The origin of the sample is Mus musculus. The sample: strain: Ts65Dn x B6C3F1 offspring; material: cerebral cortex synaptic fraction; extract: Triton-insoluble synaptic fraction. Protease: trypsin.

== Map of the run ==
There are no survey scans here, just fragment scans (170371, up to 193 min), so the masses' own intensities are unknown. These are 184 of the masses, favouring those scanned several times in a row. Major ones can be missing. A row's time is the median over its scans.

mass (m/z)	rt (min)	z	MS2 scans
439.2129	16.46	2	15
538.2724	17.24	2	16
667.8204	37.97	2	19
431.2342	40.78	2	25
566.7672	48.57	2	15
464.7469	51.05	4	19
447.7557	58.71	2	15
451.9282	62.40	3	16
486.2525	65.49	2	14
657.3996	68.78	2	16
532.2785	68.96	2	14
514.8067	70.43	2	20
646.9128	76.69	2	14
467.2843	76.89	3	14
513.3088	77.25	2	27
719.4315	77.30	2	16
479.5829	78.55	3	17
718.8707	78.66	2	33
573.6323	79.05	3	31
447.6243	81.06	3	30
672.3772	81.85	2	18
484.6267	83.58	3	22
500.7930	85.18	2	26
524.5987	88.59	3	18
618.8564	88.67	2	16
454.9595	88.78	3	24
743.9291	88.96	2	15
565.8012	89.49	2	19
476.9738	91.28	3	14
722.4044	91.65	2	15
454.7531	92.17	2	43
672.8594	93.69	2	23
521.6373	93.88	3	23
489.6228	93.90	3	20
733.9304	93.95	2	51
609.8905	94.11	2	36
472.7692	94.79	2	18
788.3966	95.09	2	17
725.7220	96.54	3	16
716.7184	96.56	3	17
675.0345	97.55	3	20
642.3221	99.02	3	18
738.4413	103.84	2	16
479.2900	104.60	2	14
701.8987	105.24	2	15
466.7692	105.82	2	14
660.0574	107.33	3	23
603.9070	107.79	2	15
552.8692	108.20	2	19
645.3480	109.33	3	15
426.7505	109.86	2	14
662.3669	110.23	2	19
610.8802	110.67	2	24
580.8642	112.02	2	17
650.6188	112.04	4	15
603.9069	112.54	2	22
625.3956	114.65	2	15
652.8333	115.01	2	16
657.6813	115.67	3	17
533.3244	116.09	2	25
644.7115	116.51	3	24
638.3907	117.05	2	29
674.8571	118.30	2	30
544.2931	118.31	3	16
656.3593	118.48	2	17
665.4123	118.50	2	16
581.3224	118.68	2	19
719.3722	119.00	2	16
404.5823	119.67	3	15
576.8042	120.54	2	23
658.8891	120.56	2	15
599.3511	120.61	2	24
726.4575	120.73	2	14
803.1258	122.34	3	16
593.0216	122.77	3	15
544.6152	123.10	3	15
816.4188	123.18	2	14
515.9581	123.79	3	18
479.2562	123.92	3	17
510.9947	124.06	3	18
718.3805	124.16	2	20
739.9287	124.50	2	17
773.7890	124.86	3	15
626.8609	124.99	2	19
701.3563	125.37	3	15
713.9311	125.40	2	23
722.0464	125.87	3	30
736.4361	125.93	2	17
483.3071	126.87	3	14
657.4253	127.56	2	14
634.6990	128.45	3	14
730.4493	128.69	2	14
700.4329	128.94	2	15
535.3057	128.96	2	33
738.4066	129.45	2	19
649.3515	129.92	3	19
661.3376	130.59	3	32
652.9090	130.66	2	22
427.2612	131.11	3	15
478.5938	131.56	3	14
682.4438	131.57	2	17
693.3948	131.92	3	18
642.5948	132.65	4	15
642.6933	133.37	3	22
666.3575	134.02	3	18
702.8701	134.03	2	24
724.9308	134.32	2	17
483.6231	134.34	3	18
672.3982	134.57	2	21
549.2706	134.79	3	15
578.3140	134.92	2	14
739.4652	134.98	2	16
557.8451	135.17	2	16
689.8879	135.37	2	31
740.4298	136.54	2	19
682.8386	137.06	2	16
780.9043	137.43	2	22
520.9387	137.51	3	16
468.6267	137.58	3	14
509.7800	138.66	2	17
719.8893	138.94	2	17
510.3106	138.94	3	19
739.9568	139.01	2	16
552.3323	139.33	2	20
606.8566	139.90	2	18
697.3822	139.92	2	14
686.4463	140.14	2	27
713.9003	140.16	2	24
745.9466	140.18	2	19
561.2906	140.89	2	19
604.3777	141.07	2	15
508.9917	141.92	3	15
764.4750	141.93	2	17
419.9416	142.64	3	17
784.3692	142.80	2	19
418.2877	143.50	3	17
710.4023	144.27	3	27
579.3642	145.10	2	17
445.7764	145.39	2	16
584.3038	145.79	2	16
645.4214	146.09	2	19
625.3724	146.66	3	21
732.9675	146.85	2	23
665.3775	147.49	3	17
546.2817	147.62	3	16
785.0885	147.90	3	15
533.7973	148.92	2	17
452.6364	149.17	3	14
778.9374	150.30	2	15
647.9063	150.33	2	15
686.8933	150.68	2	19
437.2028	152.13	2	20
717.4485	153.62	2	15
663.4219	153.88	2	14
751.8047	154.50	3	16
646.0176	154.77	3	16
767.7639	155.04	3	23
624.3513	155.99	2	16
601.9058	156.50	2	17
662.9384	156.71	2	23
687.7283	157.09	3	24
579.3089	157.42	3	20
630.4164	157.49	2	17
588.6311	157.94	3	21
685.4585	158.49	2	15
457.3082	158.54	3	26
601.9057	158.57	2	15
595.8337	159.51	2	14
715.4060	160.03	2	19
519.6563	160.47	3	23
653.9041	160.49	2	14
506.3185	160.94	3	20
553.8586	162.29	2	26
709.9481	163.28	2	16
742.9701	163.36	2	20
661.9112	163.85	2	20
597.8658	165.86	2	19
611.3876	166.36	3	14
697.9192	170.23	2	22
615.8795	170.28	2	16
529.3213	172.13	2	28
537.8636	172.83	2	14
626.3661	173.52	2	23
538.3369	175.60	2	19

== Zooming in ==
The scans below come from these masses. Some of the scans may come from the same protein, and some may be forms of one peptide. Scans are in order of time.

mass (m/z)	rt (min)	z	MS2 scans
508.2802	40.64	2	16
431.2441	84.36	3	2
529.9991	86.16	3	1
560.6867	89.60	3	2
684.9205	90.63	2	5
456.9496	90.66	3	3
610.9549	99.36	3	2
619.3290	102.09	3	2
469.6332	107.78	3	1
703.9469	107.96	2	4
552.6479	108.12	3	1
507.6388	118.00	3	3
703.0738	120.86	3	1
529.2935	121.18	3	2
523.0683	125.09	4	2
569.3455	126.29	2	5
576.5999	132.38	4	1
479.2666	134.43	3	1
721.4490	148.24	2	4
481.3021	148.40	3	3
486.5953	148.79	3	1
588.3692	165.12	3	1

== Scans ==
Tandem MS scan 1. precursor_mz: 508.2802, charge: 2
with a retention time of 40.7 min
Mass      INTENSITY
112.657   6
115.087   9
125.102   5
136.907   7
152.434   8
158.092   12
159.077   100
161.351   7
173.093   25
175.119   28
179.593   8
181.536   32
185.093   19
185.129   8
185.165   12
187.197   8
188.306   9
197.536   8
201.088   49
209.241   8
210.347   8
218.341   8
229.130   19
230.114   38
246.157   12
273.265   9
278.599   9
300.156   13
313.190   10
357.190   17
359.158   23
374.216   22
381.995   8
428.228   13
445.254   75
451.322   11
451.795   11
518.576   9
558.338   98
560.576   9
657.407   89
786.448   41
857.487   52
Top hit: unidentified

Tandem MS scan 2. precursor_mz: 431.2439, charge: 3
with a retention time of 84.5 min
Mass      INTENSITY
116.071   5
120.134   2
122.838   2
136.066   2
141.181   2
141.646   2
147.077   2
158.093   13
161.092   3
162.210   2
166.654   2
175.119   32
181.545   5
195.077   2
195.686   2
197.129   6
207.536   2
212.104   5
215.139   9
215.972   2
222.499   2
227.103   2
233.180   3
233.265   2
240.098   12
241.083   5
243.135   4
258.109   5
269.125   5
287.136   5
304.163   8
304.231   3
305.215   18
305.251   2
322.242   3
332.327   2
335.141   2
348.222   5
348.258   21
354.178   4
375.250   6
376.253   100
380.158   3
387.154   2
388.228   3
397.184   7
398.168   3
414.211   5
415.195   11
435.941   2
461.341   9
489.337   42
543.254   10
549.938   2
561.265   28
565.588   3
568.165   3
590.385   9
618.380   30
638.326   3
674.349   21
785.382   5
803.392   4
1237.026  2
Top hit: [TMTpro]-ALELEQER
P(correct): 99%
From: Moesin (Msn, P26041) (or a close relative)
Peak labels:
  175.119 y1
  304.163 y2
  561.265 y4
  674.349 y5
  803.392 y6
  376.253 b1
  489.337 b2
  618.380 b3
  158.093 y1-NH3
  287.136 y2-NH3
  414.211 y3-H2O
  415.195 y3-NH3
  543.254 y4-H2O
  785.382 y6-H2O
  348.258 a1
  461.341 a2
  590.385 a3
  215.139 int. LE-CO
  240.098 int. EQ-H2O
  243.135 int. LE
  258.109 int. EQ
  387.154 int. EQE
  305.215 cleaved tag

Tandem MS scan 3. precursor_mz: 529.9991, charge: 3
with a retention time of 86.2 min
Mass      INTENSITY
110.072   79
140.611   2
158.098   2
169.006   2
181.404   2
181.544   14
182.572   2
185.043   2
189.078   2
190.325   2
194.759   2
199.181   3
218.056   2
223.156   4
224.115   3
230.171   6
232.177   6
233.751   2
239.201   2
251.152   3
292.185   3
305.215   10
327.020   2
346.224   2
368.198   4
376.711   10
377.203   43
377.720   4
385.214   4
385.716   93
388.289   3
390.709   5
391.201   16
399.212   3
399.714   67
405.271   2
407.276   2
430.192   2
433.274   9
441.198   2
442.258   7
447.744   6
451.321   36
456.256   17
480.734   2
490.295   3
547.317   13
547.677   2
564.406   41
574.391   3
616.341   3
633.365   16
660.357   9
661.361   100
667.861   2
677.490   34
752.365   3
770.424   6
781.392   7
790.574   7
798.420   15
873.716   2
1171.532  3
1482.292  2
Top hit: [TMTpro]-QGGNHLILK[TMTpro]
P(correct): 99%
From: SH3 and multiple ankyrin repeat domains protein 2 (Shank2, Q80Z38)
Peak labels:
  451.321 y1
  564.406 y2
  677.490 y3
  790.574 y4
  433.274 b1
  490.295 b2
  547.317 b3
  661.361 b4
  798.420 b5
  399.714 b5^2
  456.256 b6^2
  781.392 b5-NH3
  390.709 b5-H2O^2
  391.201 b5-NH3^2
  447.744 b6-NH3^2
  633.365 a4
  770.424 a5
  223.156 int. HL-CO
  251.152 int. HL
  110.072 imm H
  305.215 cleaved tag

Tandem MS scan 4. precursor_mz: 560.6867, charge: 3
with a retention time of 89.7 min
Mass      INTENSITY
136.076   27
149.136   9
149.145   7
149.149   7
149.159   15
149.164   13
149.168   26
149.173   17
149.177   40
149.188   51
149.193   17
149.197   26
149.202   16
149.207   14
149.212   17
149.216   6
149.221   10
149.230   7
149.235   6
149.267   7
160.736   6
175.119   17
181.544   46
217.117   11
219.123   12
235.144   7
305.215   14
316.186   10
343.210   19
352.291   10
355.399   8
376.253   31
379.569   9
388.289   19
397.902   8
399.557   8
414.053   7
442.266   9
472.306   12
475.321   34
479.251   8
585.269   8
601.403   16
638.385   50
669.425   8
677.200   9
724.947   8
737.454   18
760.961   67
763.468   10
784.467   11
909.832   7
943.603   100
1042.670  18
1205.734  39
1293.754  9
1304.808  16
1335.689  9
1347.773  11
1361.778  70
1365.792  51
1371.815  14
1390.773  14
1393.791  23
Top hit: [TMTpro]-AVYVPAK[TMTpro]PAR
P(correct): 99%
From: SH3 and multiple ankyrin repeat domains protein 2 (Shank2, Q80Z38)
Peak labels:
  175.119 y1
  343.210 y3
  943.603 y6
  472.306 y6^2
  1042.670 y7
  1205.734 y8
  1304.808 y9
  376.253 b1
  475.321 b2
  638.385 b3
  737.454 b4
  669.425 b7^2
  601.403 int. PAK[TMTpro]
  136.076 imm Y
  305.215 cleaved tag

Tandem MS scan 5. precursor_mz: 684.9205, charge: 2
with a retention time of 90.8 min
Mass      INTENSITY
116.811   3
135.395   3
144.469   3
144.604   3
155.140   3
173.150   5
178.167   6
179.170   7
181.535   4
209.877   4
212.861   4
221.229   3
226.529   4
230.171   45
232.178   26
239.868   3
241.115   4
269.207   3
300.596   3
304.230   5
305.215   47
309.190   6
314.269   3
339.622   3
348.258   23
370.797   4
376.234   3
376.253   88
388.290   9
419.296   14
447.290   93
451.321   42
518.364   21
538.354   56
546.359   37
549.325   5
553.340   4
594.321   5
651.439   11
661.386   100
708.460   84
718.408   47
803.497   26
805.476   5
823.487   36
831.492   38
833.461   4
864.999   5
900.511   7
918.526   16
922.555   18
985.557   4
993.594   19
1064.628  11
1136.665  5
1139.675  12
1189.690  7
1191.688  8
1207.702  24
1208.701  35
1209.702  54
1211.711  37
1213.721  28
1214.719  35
Top hit: [TMTpro]-AAVDGLSK[TMTpro]
P(correct): 99%
From: Aminoacyl tRNA synthase complex-interacting multifunctional protein 2 (Aimp2, Q8R010)
Peak labels:
  451.321 y1
  538.354 y2
  651.439 y3
  708.460 y4
  823.487 y5
  922.555 y6
  993.594 y7
  376.253 b1
  447.290 b2
  546.359 b3
  661.386 b4
  718.408 b5
  831.492 b6
  918.526 b7
  805.476 y5-H2O
  900.511 b7-H2O
  348.258 a1
  419.296 a2
  518.364 a3
  803.497 a6
  305.215 cleaved tag

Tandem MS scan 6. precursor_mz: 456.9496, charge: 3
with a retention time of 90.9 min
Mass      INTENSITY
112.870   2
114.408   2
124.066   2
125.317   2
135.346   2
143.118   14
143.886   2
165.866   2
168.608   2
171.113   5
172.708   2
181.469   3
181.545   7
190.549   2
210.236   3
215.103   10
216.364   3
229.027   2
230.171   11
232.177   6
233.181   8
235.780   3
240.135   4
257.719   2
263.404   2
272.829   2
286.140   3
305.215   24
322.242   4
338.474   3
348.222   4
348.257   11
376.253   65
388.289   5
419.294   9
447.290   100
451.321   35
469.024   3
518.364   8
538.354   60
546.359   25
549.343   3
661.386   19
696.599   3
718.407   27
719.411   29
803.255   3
The same neutral mass as scan 5, at another charge and at about the same time. Recurring here: scan 5's b1, b2, b3, b4, b5, y1 and y2.
Top hit: [TMTpro]-AAVDGLSK[TMTpro]
P(correct): 99%
From: Aminoacyl tRNA synthase complex-interacting multifunctional protein 2 (Aimp2, Q8R010)
Peak labels:
  451.321 y1
  538.354 y2
  376.253 b1
  447.290 b2
  546.359 b3
  661.386 b4
  718.407 b5
  348.257 a1
  419.294 a2
  518.364 a3
  143.118 int. AV-CO
  171.113 int. AV
  215.103 int. VD
  286.140 int. AVD
  305.215 cleaved tag

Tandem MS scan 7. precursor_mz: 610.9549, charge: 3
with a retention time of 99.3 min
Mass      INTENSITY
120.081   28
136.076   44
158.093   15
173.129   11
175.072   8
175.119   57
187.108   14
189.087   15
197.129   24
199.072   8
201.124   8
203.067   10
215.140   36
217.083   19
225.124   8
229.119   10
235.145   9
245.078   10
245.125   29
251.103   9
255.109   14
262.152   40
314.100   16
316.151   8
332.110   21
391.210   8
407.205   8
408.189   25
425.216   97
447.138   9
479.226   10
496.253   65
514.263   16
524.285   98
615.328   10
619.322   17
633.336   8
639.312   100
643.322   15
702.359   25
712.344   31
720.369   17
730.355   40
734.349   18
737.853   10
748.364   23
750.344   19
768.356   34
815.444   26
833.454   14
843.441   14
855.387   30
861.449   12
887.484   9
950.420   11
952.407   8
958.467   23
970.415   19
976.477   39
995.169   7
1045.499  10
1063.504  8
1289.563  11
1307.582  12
Top hit: ELDRFSLDSEDVYSR
P(correct): 99%
From: SH3 and multiple ankyrin repeat domains protein 2 (Shank2, Q80Z38)
Peak labels:
  175.119 y1
  262.152 y2
  425.216 y3
  524.285 y4
  639.312 y5
  768.356 y6
  855.387 y7
  970.415 y8
  514.263 b4
  748.364 b6
  861.449 b7
  976.477 b8
  1063.504 b9
  1307.582 b11
  158.093 y1-NH3
  245.125 y2-NH3
  407.205 y3-H2O
  408.189 y3-NH3
  750.344 y6-H2O
  952.407 y8-H2O
  225.124 b2-H2O
  496.253 b4-H2O
  643.322 b5-H2O
  730.355 b6-H2O
  843.441 b7-H2O
  958.467 b8-H2O
  1045.499 b9-H2O
  1289.563 b11-H2O
  215.140 a2
  720.369 a6
  833.454 a7
  173.129 int. SL-CO
  175.072 int. DS-CO
  189.087 int. SE-CO
  199.072 int. SE-H2O
  201.124 int. SL
  203.067 int. DS
  217.083 int. SE
  229.119 int. LD
  245.078 int. ED
  251.103 int. YS
  314.100 int. DSE-H2O
  316.151 int. SLD
  332.110 int. DSE
  391.210 int. RFS
  447.138 int. DSED
  120.081 imm F
  136.076 imm Y

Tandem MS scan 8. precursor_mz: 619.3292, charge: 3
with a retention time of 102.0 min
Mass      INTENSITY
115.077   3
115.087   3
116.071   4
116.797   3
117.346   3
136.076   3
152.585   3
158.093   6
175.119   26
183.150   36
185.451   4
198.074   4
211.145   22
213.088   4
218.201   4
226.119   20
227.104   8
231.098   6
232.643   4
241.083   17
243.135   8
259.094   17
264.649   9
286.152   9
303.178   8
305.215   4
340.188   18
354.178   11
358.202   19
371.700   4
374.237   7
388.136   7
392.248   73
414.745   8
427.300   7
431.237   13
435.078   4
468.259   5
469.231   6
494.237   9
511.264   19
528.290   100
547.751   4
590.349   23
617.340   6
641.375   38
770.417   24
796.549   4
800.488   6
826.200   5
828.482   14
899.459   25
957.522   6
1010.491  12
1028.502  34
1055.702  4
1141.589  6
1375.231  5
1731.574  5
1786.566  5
Top hit: [TMTpro]-SPEPLEEELPQQR
P(correct): 99%
From: Large ribosomal subunit protein uL23m (Mrpl23, O35972)
Peak labels:
  175.119 y1
  303.178 y2
  431.237 y3
  528.290 y4
  264.649 y4^2
  641.375 y5
  770.417 y6
  899.459 y7
  1028.502 y8
  1141.589 y9
  392.248 b1
  828.482 b5
  957.522 b6
  158.093 y1-NH3
  286.152 y2-NH3
  511.264 y4-NH3
  1010.491 y8-H2O
  590.349 a3
  800.488 a5
  183.150 int. PL-CO
  211.145 int. PL
  226.119 int. PQ
  227.104 int. PE
  231.098 int. EE-CO
  241.083 int. EE-H2O
  243.135 int. LE
  259.094 int. EE
  340.188 int. EPL
  354.178 int. PQQ
  388.136 int. EEE
  469.231 int. EPLE
  305.215 cleaved tag

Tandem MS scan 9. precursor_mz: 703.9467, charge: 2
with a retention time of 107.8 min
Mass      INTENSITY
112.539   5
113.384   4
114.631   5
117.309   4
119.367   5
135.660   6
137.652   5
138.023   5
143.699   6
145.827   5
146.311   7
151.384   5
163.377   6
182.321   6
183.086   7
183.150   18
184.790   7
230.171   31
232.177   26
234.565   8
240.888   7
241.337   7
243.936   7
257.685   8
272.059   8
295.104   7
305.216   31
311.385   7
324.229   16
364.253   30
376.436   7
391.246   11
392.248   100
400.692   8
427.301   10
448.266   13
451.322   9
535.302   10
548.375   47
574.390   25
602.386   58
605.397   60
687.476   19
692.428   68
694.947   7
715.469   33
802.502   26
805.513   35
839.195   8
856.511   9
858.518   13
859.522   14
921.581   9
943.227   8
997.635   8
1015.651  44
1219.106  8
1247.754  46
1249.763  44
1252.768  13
Top hit: [TMTpro]-SPILSGPK[TMTpro]
P(correct): 99%
From: SH3 and multiple ankyrin repeat domains protein 2 (Shank2, Q80Z38)
Peak labels:
  451.322 y1
  548.375 y2
  605.397 y3
  692.428 y4
  805.513 y5
  1015.651 y7
  392.248 b1
  602.386 b3
  715.469 b4
  802.502 b5
  859.522 b6
  997.635 y7-H2O
  364.253 a1
  574.390 a3
  687.476 a4
  694.947 precursor-H2O^2
  324.229 int. PIL
  305.216 cleaved tag

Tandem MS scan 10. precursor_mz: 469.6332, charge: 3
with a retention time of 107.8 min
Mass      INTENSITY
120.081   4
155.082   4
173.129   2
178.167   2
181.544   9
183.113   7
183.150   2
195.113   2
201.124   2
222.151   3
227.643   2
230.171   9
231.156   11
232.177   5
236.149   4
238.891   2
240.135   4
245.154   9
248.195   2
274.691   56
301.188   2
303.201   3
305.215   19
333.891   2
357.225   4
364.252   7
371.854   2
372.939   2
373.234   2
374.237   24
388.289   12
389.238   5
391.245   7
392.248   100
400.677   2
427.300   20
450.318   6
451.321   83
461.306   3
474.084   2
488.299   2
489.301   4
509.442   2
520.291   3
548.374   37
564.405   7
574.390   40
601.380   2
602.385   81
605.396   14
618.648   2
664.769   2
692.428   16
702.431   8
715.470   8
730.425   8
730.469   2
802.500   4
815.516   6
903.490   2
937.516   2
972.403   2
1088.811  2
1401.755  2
Same neutral mass as scan 9, in a different charge state and at about the same time. Shared peaks include scan 9's b1, b3, b4, b5, y1, y2, y3 and y4.
Top hit: [TMTpro]-SPILSGPK[TMTpro]
P(correct): 99%
From: SH3 and multiple ankyrin repeat domains protein 2 (Shank2, Q80Z38)
Peak labels:
  451.321 y1
  548.374 y2
  274.691 y2^2
  605.396 y3
  303.201 y3^2
  692.428 y4
  392.248 b1
  489.301 b2
  602.385 b3
  715.470 b4
  802.500 b5
  364.252 a1
  461.306 a2
  574.390 a3
  155.082 int. GP
  173.129 int. LS-CO
  183.113 int. LS-H2O
  201.124 int. LS
  305.215 cleaved tag

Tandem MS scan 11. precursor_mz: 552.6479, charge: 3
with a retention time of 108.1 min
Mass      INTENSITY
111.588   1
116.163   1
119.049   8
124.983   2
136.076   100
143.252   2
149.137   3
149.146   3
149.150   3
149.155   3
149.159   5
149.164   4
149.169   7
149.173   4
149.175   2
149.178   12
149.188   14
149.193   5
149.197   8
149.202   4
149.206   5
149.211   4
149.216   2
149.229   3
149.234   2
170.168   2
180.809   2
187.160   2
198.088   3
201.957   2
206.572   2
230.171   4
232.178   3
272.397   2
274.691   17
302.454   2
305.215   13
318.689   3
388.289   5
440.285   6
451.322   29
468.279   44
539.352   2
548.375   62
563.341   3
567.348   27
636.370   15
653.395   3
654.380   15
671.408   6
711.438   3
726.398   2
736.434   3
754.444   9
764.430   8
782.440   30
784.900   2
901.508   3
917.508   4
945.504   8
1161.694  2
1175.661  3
Top hit: [TMTpro]-YVSQYYPK[TMTpro]
P(correct): 99%
From: Heterochromatin protein 1-binding protein 3 (Hp1bp3, Q3TEA8)
Peak labels:
  451.322 y1
  548.375 y2
  274.691 y2^2
  711.438 y3
  468.279 b1
  567.348 b2
  654.380 b3
  782.440 b4
  945.504 b5
  636.370 b3-H2O
  764.430 b4-H2O
  440.285 a1
  539.352 a2
  754.444 a4
  917.508 a5
  136.076 imm Y
  305.215 cleaved tag

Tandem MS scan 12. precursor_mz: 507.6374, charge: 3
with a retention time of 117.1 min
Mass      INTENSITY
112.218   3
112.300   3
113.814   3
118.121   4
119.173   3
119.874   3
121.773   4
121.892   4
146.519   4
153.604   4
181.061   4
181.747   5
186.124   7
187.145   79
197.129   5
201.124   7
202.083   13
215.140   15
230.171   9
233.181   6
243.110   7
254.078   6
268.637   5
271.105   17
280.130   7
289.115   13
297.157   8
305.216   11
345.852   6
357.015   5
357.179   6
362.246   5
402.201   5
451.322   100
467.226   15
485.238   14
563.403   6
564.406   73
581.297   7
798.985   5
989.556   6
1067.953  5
Top hit: no peptide assigned

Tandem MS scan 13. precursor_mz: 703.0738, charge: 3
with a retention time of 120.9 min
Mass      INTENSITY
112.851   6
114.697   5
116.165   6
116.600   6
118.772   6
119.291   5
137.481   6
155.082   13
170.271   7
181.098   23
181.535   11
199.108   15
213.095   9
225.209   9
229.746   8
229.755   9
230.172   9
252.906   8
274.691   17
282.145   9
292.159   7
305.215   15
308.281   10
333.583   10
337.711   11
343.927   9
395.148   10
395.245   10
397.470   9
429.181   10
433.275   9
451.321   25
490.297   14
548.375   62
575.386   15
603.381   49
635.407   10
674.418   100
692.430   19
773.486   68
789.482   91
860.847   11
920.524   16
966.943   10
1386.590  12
Top hit: [TMTpro]-QGIAVM[Oxidation]TPTVPGSPK[TMTpro]
P(correct): 99%
From: SH3 and multiple ankyrin repeat domains protein 2 (Shank2, Q80Z38)
Peak labels:
  451.321 y1
  548.375 y2
  274.691 y2^2
  635.407 y3
  692.430 y4
  789.482 y5
  395.245 y5^2
  433.275 b1
  490.297 b2
  603.381 b3
  674.418 b4
  773.486 b5
  920.524 b6
  337.711 y4-H2O^2
  575.386 a3
  155.082 int. PG
  181.098 int. TP-H2O
  199.108 int. TP
  305.215 cleaved tag

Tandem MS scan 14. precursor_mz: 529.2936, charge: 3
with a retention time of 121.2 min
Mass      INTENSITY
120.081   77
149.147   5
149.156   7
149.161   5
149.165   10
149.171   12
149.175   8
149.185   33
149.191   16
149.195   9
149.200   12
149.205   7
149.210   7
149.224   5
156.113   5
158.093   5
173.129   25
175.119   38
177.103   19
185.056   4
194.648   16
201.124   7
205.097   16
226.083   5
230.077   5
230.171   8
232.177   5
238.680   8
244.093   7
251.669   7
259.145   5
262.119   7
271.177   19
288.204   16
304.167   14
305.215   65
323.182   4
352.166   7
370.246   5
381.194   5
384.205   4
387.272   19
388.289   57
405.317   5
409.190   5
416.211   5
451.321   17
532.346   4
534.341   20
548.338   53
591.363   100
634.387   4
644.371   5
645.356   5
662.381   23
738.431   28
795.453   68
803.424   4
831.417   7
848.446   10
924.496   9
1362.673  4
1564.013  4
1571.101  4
Top hit: [TMTpro]-KDNEGFGFVLR
P(correct): 65%
Competing matches: K[TMTpro]DNEGFGFVLR [30%]
From: SH3 and multiple ankyrin repeat domains protein 2 (Shank2, Q80Z38)
Peak labels (best match):
  175.119 y1
  288.204 y2
  387.272 y3
  534.341 y4
  591.363 y5
  738.431 y6
  795.453 y7
  924.496 y8
  548.338 b2
  662.381 b3
  848.446 b5
  158.093 y1-NH3
  271.177 y2-NH3
  370.246 y3-NH3
  644.371 b3-H2O
  645.356 b3-NH3
  323.182 b3-NH3^2
  831.417 b5-NH3
  416.211 b5-NH3^2
  405.317 a1
  634.387 a3
  177.103 int. GF-CO
  205.097 int. GF
  226.083 int. NE-H2O
  230.077 int. DN
  244.093 int. NE
  262.119 int. GFG
  304.167 int. GFV
  352.166 int. FGF
  409.190 int. GFGF
  120.081 imm F
  305.215 cleaved tag

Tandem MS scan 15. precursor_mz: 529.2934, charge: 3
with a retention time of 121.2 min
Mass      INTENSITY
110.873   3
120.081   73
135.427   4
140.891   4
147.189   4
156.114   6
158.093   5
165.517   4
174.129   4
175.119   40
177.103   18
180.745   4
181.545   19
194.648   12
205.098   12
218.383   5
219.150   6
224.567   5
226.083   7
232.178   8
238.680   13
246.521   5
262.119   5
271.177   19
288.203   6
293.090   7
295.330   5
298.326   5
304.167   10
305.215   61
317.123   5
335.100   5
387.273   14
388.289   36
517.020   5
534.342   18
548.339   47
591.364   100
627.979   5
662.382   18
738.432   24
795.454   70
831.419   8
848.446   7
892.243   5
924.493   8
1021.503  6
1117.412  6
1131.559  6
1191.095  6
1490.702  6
Top hit: K[TMTpro]DNEGFGFVLR
P(correct): 70%
Competing matches: [TMTpro]-KDNEGFGFVLR [25%]
From: SH3 and multiple ankyrin repeat domains protein 2 (Shank2, Q80Z38)
Peak labels (best match):
  175.119 y1
  288.203 y2
  387.273 y3
  534.342 y4
  591.364 y5
  738.432 y6
  795.454 y7
  924.493 y8
  548.339 b2
  662.382 b3
  848.446 b5
  158.093 y1-NH3
  271.177 y2-NH3
  831.419 b5-NH3
  177.103 int. GF-CO
  205.098 int. GF
  262.119 int. GFG
  304.167 int. GFV
  120.081 imm F
  305.215 cleaved tag

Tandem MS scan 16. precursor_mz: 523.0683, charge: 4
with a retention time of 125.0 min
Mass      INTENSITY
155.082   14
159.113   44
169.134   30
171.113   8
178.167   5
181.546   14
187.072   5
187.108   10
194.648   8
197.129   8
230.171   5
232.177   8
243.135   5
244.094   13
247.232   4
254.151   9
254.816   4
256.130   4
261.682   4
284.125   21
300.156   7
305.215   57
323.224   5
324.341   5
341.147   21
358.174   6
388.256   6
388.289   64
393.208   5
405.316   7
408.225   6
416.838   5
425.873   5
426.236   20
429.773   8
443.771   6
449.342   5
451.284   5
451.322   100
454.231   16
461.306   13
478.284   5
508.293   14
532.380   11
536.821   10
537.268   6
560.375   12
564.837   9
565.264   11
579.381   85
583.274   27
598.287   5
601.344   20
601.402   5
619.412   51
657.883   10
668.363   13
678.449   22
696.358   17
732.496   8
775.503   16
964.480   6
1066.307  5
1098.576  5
Top hit: SVK[TMTpro]PGEGLELPVGAK[TMTpro]
P(correct): 99%
From: SH3 and multiple ankyrin repeat domains protein 2 (Shank2, Q80Z38)
Peak labels:
  451.322 y1
  261.682 y2^2
  579.381 y3
  678.449 y4
  775.503 y5
  388.256 y5^2
  187.108 b2
  619.412 b3
  536.821 b8^2
  601.344 b9^2
  657.883 b10^2
  601.402 b3-H2O
  159.113 a2
  244.094 int. GEG
  254.151 int. PVG
  284.125 int. PGE
  300.156 int. EGL
  341.147 int. PGEG
  454.231 int. PGEGL
  583.274 int. PGEGLE
  305.215 cleaved tag

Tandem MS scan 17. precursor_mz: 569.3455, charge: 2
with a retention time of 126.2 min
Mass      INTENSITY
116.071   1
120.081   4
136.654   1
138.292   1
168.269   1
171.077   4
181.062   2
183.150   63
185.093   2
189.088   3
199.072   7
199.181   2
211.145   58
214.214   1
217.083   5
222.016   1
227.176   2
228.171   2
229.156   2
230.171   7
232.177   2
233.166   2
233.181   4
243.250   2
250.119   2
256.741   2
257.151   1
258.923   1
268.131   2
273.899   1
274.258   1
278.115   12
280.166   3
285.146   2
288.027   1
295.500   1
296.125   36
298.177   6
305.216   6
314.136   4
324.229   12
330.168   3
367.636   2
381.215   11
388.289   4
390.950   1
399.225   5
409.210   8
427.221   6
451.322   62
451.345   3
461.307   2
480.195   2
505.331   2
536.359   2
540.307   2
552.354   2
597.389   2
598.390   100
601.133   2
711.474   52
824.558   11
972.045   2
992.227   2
Top hit: ESPLLFK[TMTpro]
P(correct): 95%
From: Moesin (Msn, P26041)
Peak labels:
  451.322 y1
  598.390 y2
  711.474 y3
  824.558 y4
  461.307 y5^2
  217.083 b2
  314.136 b3
  427.221 b4
  540.307 b5
  199.072 b2-H2O
  296.125 b3-H2O
  409.210 b4-H2O
  189.088 a2
  399.225 a4
  183.150 int. PL-CO
  185.093 int. SP
  199.181 int. LL-CO
  211.145 int. PL
  227.176 int. LL
  280.166 int. SPL-H2O
  298.177 int. SPL
  324.229 int. PLL
  120.081 imm F
  305.216 cleaved tag

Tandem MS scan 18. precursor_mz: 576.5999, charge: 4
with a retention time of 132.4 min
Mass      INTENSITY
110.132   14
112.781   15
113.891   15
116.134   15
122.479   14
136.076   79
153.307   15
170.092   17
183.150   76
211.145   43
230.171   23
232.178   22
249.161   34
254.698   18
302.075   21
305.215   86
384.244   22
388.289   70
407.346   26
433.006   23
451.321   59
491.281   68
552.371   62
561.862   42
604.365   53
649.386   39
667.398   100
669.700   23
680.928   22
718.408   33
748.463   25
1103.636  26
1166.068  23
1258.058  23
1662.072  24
Top hit: [TMTpro]-ADLNK[TMTpro]PLYIDTK[TMTpro]
P(correct): 99%
From: SH3 and multiple ankyrin repeat domains protein 2 (Shank2, Q80Z38)
Peak labels:
  451.321 y1
  552.371 y2
  667.398 y3
  491.281 b2
  604.365 b3
  718.408 b4
  680.928 b7^2
  649.386 y3-H2O
  183.150 int. PL-CO
  211.145 int. PL
  136.076 imm Y
  305.215 cleaved tag

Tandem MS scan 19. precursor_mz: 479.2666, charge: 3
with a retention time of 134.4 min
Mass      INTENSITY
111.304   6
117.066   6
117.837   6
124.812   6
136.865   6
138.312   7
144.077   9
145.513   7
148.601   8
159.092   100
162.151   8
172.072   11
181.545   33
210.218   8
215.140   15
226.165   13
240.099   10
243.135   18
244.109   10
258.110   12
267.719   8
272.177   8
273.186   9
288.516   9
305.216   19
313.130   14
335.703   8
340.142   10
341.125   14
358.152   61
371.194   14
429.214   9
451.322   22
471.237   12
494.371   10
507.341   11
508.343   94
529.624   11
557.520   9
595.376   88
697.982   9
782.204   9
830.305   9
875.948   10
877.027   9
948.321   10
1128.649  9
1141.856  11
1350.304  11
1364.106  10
Top hit: NGWLEQISGK[TMTpro]
P(correct): 99%
From: Heterochromatin protein 1-binding protein 3 (Hp1bp3, Q3TEA8)
Peak labels:
  451.322 y1
  226.165 y1^2
  508.343 y2
  595.376 y3
  172.072 b2
  358.152 b3
  471.237 b4
  340.142 b3-H2O
  341.125 b3-NH3
  144.077 a2
  215.140 int. LE-CO
  240.099 int. EQ-H2O
  243.135 int. LE
  244.109 int. GW
  258.110 int. EQ
  371.194 int. LEQ
  429.214 int. WLE
  159.092 imm W
  305.216 cleaved tag

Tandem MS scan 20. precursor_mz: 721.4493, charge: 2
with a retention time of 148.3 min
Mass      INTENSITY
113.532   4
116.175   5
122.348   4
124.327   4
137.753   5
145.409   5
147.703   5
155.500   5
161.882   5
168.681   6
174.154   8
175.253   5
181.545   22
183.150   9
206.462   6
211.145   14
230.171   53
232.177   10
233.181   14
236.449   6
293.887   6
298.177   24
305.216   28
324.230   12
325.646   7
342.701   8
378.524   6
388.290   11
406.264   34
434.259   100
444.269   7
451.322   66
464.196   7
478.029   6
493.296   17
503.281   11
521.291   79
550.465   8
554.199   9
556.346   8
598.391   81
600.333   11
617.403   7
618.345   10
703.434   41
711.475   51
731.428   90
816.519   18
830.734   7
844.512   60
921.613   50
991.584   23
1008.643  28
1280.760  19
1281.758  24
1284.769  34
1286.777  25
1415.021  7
Compared with scan 17, the neutral mass is about 304.21 Da heavier. Shared peaks include that scan's y1, y2 and y3. Shifted by that mass: scan 17's b2 to 521.291, b3 to 618.345, b4 to 731.428, b5 to 844.512.
Top hit: [TMTpro]-ESPLLFK[TMTpro]
P(correct): 99%
From: Moesin (Msn, P26041)
Peak labels:
  451.322 y1
  598.391 y2
  711.475 y3
  921.613 y5
  1008.643 y6
  434.259 b1
  521.291 b2
  618.345 b3
  731.428 b4
  844.512 b5
  991.584 b6
  503.281 b2-H2O
  600.333 b3-H2O
  406.264 a1
  493.296 a2
  703.434 a4
  816.519 a5
  183.150 int. PL-CO
  211.145 int. PL
  298.177 int. SPL
  324.230 int. PLL
  305.216 cleaved tag

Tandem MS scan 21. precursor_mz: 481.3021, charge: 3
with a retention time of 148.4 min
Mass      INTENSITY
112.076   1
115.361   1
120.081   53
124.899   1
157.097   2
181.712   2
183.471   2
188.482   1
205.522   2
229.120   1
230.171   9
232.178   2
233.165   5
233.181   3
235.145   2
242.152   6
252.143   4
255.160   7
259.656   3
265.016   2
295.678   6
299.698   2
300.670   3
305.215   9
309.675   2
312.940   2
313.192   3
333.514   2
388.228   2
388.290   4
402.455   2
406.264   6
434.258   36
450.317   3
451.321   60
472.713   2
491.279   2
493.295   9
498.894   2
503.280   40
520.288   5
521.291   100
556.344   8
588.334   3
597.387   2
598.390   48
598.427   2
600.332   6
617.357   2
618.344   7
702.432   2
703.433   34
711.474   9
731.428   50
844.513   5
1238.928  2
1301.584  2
The same neutral mass as scan 20, in a different charge state and at about the same time. The peaks in common include that scan's b1, b2, b3, b4, b5, y1, y2 and y3.
Top hit: [TMTpro]-ESPLLFK[TMTpro]
P(correct): 99%
From: Moesin (Msn, P26041)
Peak labels:
  451.321 y1
  598.390 y2
  299.698 y2^2
  711.474 y3
  434.258 b1
  521.291 b2
  618.344 b3
  731.428 b4
  844.513 b5
  503.280 b2-H2O
  600.332 b3-H2O
  406.264 a1
  493.295 a2
  703.433 a4
  120.081 imm F
  305.215 cleaved tag

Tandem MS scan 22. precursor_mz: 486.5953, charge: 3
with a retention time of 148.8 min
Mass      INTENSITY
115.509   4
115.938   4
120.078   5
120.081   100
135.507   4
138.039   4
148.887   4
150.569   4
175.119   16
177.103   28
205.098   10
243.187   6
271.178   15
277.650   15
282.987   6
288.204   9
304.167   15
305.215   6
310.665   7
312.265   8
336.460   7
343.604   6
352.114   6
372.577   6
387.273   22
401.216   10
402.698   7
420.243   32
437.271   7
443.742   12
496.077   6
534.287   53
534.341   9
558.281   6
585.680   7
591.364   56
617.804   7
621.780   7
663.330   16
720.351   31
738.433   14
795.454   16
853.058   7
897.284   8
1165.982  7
Top hit: [TMTpro]-DNEGFGFVLR
P(correct): 99%
From: SH3 and multiple ankyrin repeat domains protein 2 (Shank2, Q80Z38)
Peak labels:
  175.119 y1
  288.204 y2
  387.273 y3
  534.341 y4
  591.364 y5
  738.433 y6
  795.454 y7
  420.243 b1
  534.287 b2
  663.330 b3
  720.351 b4
  271.178 y2-NH3
  177.103 int. GF-CO
  205.098 int. GF
  304.167 int. GFV
  120.081 imm F
  305.215 cleaved tag

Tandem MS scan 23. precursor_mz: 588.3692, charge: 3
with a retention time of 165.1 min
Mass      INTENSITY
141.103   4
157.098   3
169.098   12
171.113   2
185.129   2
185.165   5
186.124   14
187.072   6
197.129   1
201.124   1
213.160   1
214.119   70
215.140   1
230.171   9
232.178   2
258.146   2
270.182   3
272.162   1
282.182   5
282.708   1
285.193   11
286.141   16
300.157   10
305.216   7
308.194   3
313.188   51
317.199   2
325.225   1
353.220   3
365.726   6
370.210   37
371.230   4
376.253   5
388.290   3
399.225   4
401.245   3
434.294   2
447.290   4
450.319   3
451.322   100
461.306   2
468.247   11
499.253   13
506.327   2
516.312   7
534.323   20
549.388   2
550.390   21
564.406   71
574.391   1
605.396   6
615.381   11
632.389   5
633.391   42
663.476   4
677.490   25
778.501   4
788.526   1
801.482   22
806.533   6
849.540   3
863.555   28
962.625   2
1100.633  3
Top hit: [TMTpro]-AASVPALADLVK[TMTpro]
P(correct): 99%
From: SH3 and multiple ankyrin repeat domains protein 2 (Shank2, Q80Z38)
Peak labels:
  451.322 y1
  550.390 y2
  663.476 y3
  778.501 y4
  849.540 y5
  962.625 y6
  376.253 b1
  447.290 b2
  534.323 b3
  633.391 b4
  801.482 b6
  1100.633 b9
  434.294 y1-NH3
  516.312 b3-H2O
  615.381 b4-H2O
  506.327 a3
  605.396 a4
  258.146 int. ASV
  282.182 int. PAL
  300.157 int. LAD
  353.220 int. PALA
  399.225 int. ADLV
  468.247 int. PALAD
  305.216 cleaved tag

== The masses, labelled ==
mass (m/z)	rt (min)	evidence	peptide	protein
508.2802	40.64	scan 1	unknown	-
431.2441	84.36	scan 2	[TMTpro]-ALELEQER	Msn (or a close relative)
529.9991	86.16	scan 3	[TMTpro]-QGGNHLILK[TMTpro]	Shank2
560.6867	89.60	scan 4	[TMTpro]-AVYVPAK[TMTpro]PAR	Shank2
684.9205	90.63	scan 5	[TMTpro]-AAVDGLSK[TMTpro]	Aimp2
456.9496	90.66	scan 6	[TMTpro]-AAVDGLSK[TMTpro]	Aimp2
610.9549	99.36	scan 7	ELDRFSLDSEDVYSR	Shank2
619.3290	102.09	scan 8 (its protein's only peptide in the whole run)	[TMTpro]-SPEPLEEELPQQR	Mrpl23 (rests on one peptide)
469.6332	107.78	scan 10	[TMTpro]-SPILSGPK[TMTpro]	Shank2
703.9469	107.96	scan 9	[TMTpro]-SPILSGPK[TMTpro]	Shank2
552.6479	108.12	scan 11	[TMTpro]-YVSQYYPK[TMTpro]	Hp1bp3
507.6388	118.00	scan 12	unknown	-
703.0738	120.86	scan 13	[TMTpro]-QGIAVM[Oxidation]TPTVPGSPK[TMTpro]	Shank2
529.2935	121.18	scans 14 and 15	K[TMTpro]DNEGFGFVLR (site uncertain)	Shank2
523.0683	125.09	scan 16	SVK[TMTpro]PGEGLELPVGAK[TMTpro]	Shank2
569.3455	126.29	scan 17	ESPLLFK[TMTpro]	Msn
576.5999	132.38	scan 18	[TMTpro]-ADLNK[TMTpro]PLYIDTK[TMTpro]	Shank2
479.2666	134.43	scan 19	NGWLEQISGK[TMTpro]	Hp1bp3
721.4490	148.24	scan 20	[TMTpro]-ESPLLFK[TMTpro]	Msn
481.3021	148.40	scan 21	[TMTpro]-ESPLLFK[TMTpro]	Msn
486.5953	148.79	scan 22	[TMTpro]-DNEGFGFVLR	Shank2
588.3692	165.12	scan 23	[TMTpro]-AASVPALADLVK[TMTpro]	Shank2

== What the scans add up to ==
- Scans 2, 17, 20 and 21: 2 peptides of Moesin (Msn, P26041). These scans cover residues 73-79 and 372-379 of its 577 residues. 1 of the peptides could also come from a close relative.
- Scans 3, 4, 7, 9, 10, 13, 14, 15, 16, 18, 22 and 23: 10 peptides of SH3 and multiple ankyrin repeat domains protein 2 (Shank2, Q80Z38). These scans cover residues 253-263, 328-336, 444-458, 581-595, 625-634, 866-877, 1053-1064, 1238-1245 and 1264-1278 of its 1476 residues.
- Scans 11 and 19: 2 peptides of Heterochromatin protein 1-binding protein 3 (Hp1bp3, Q3TEA8). These scans cover residues 284-291 and 394-403 of its 554 residues.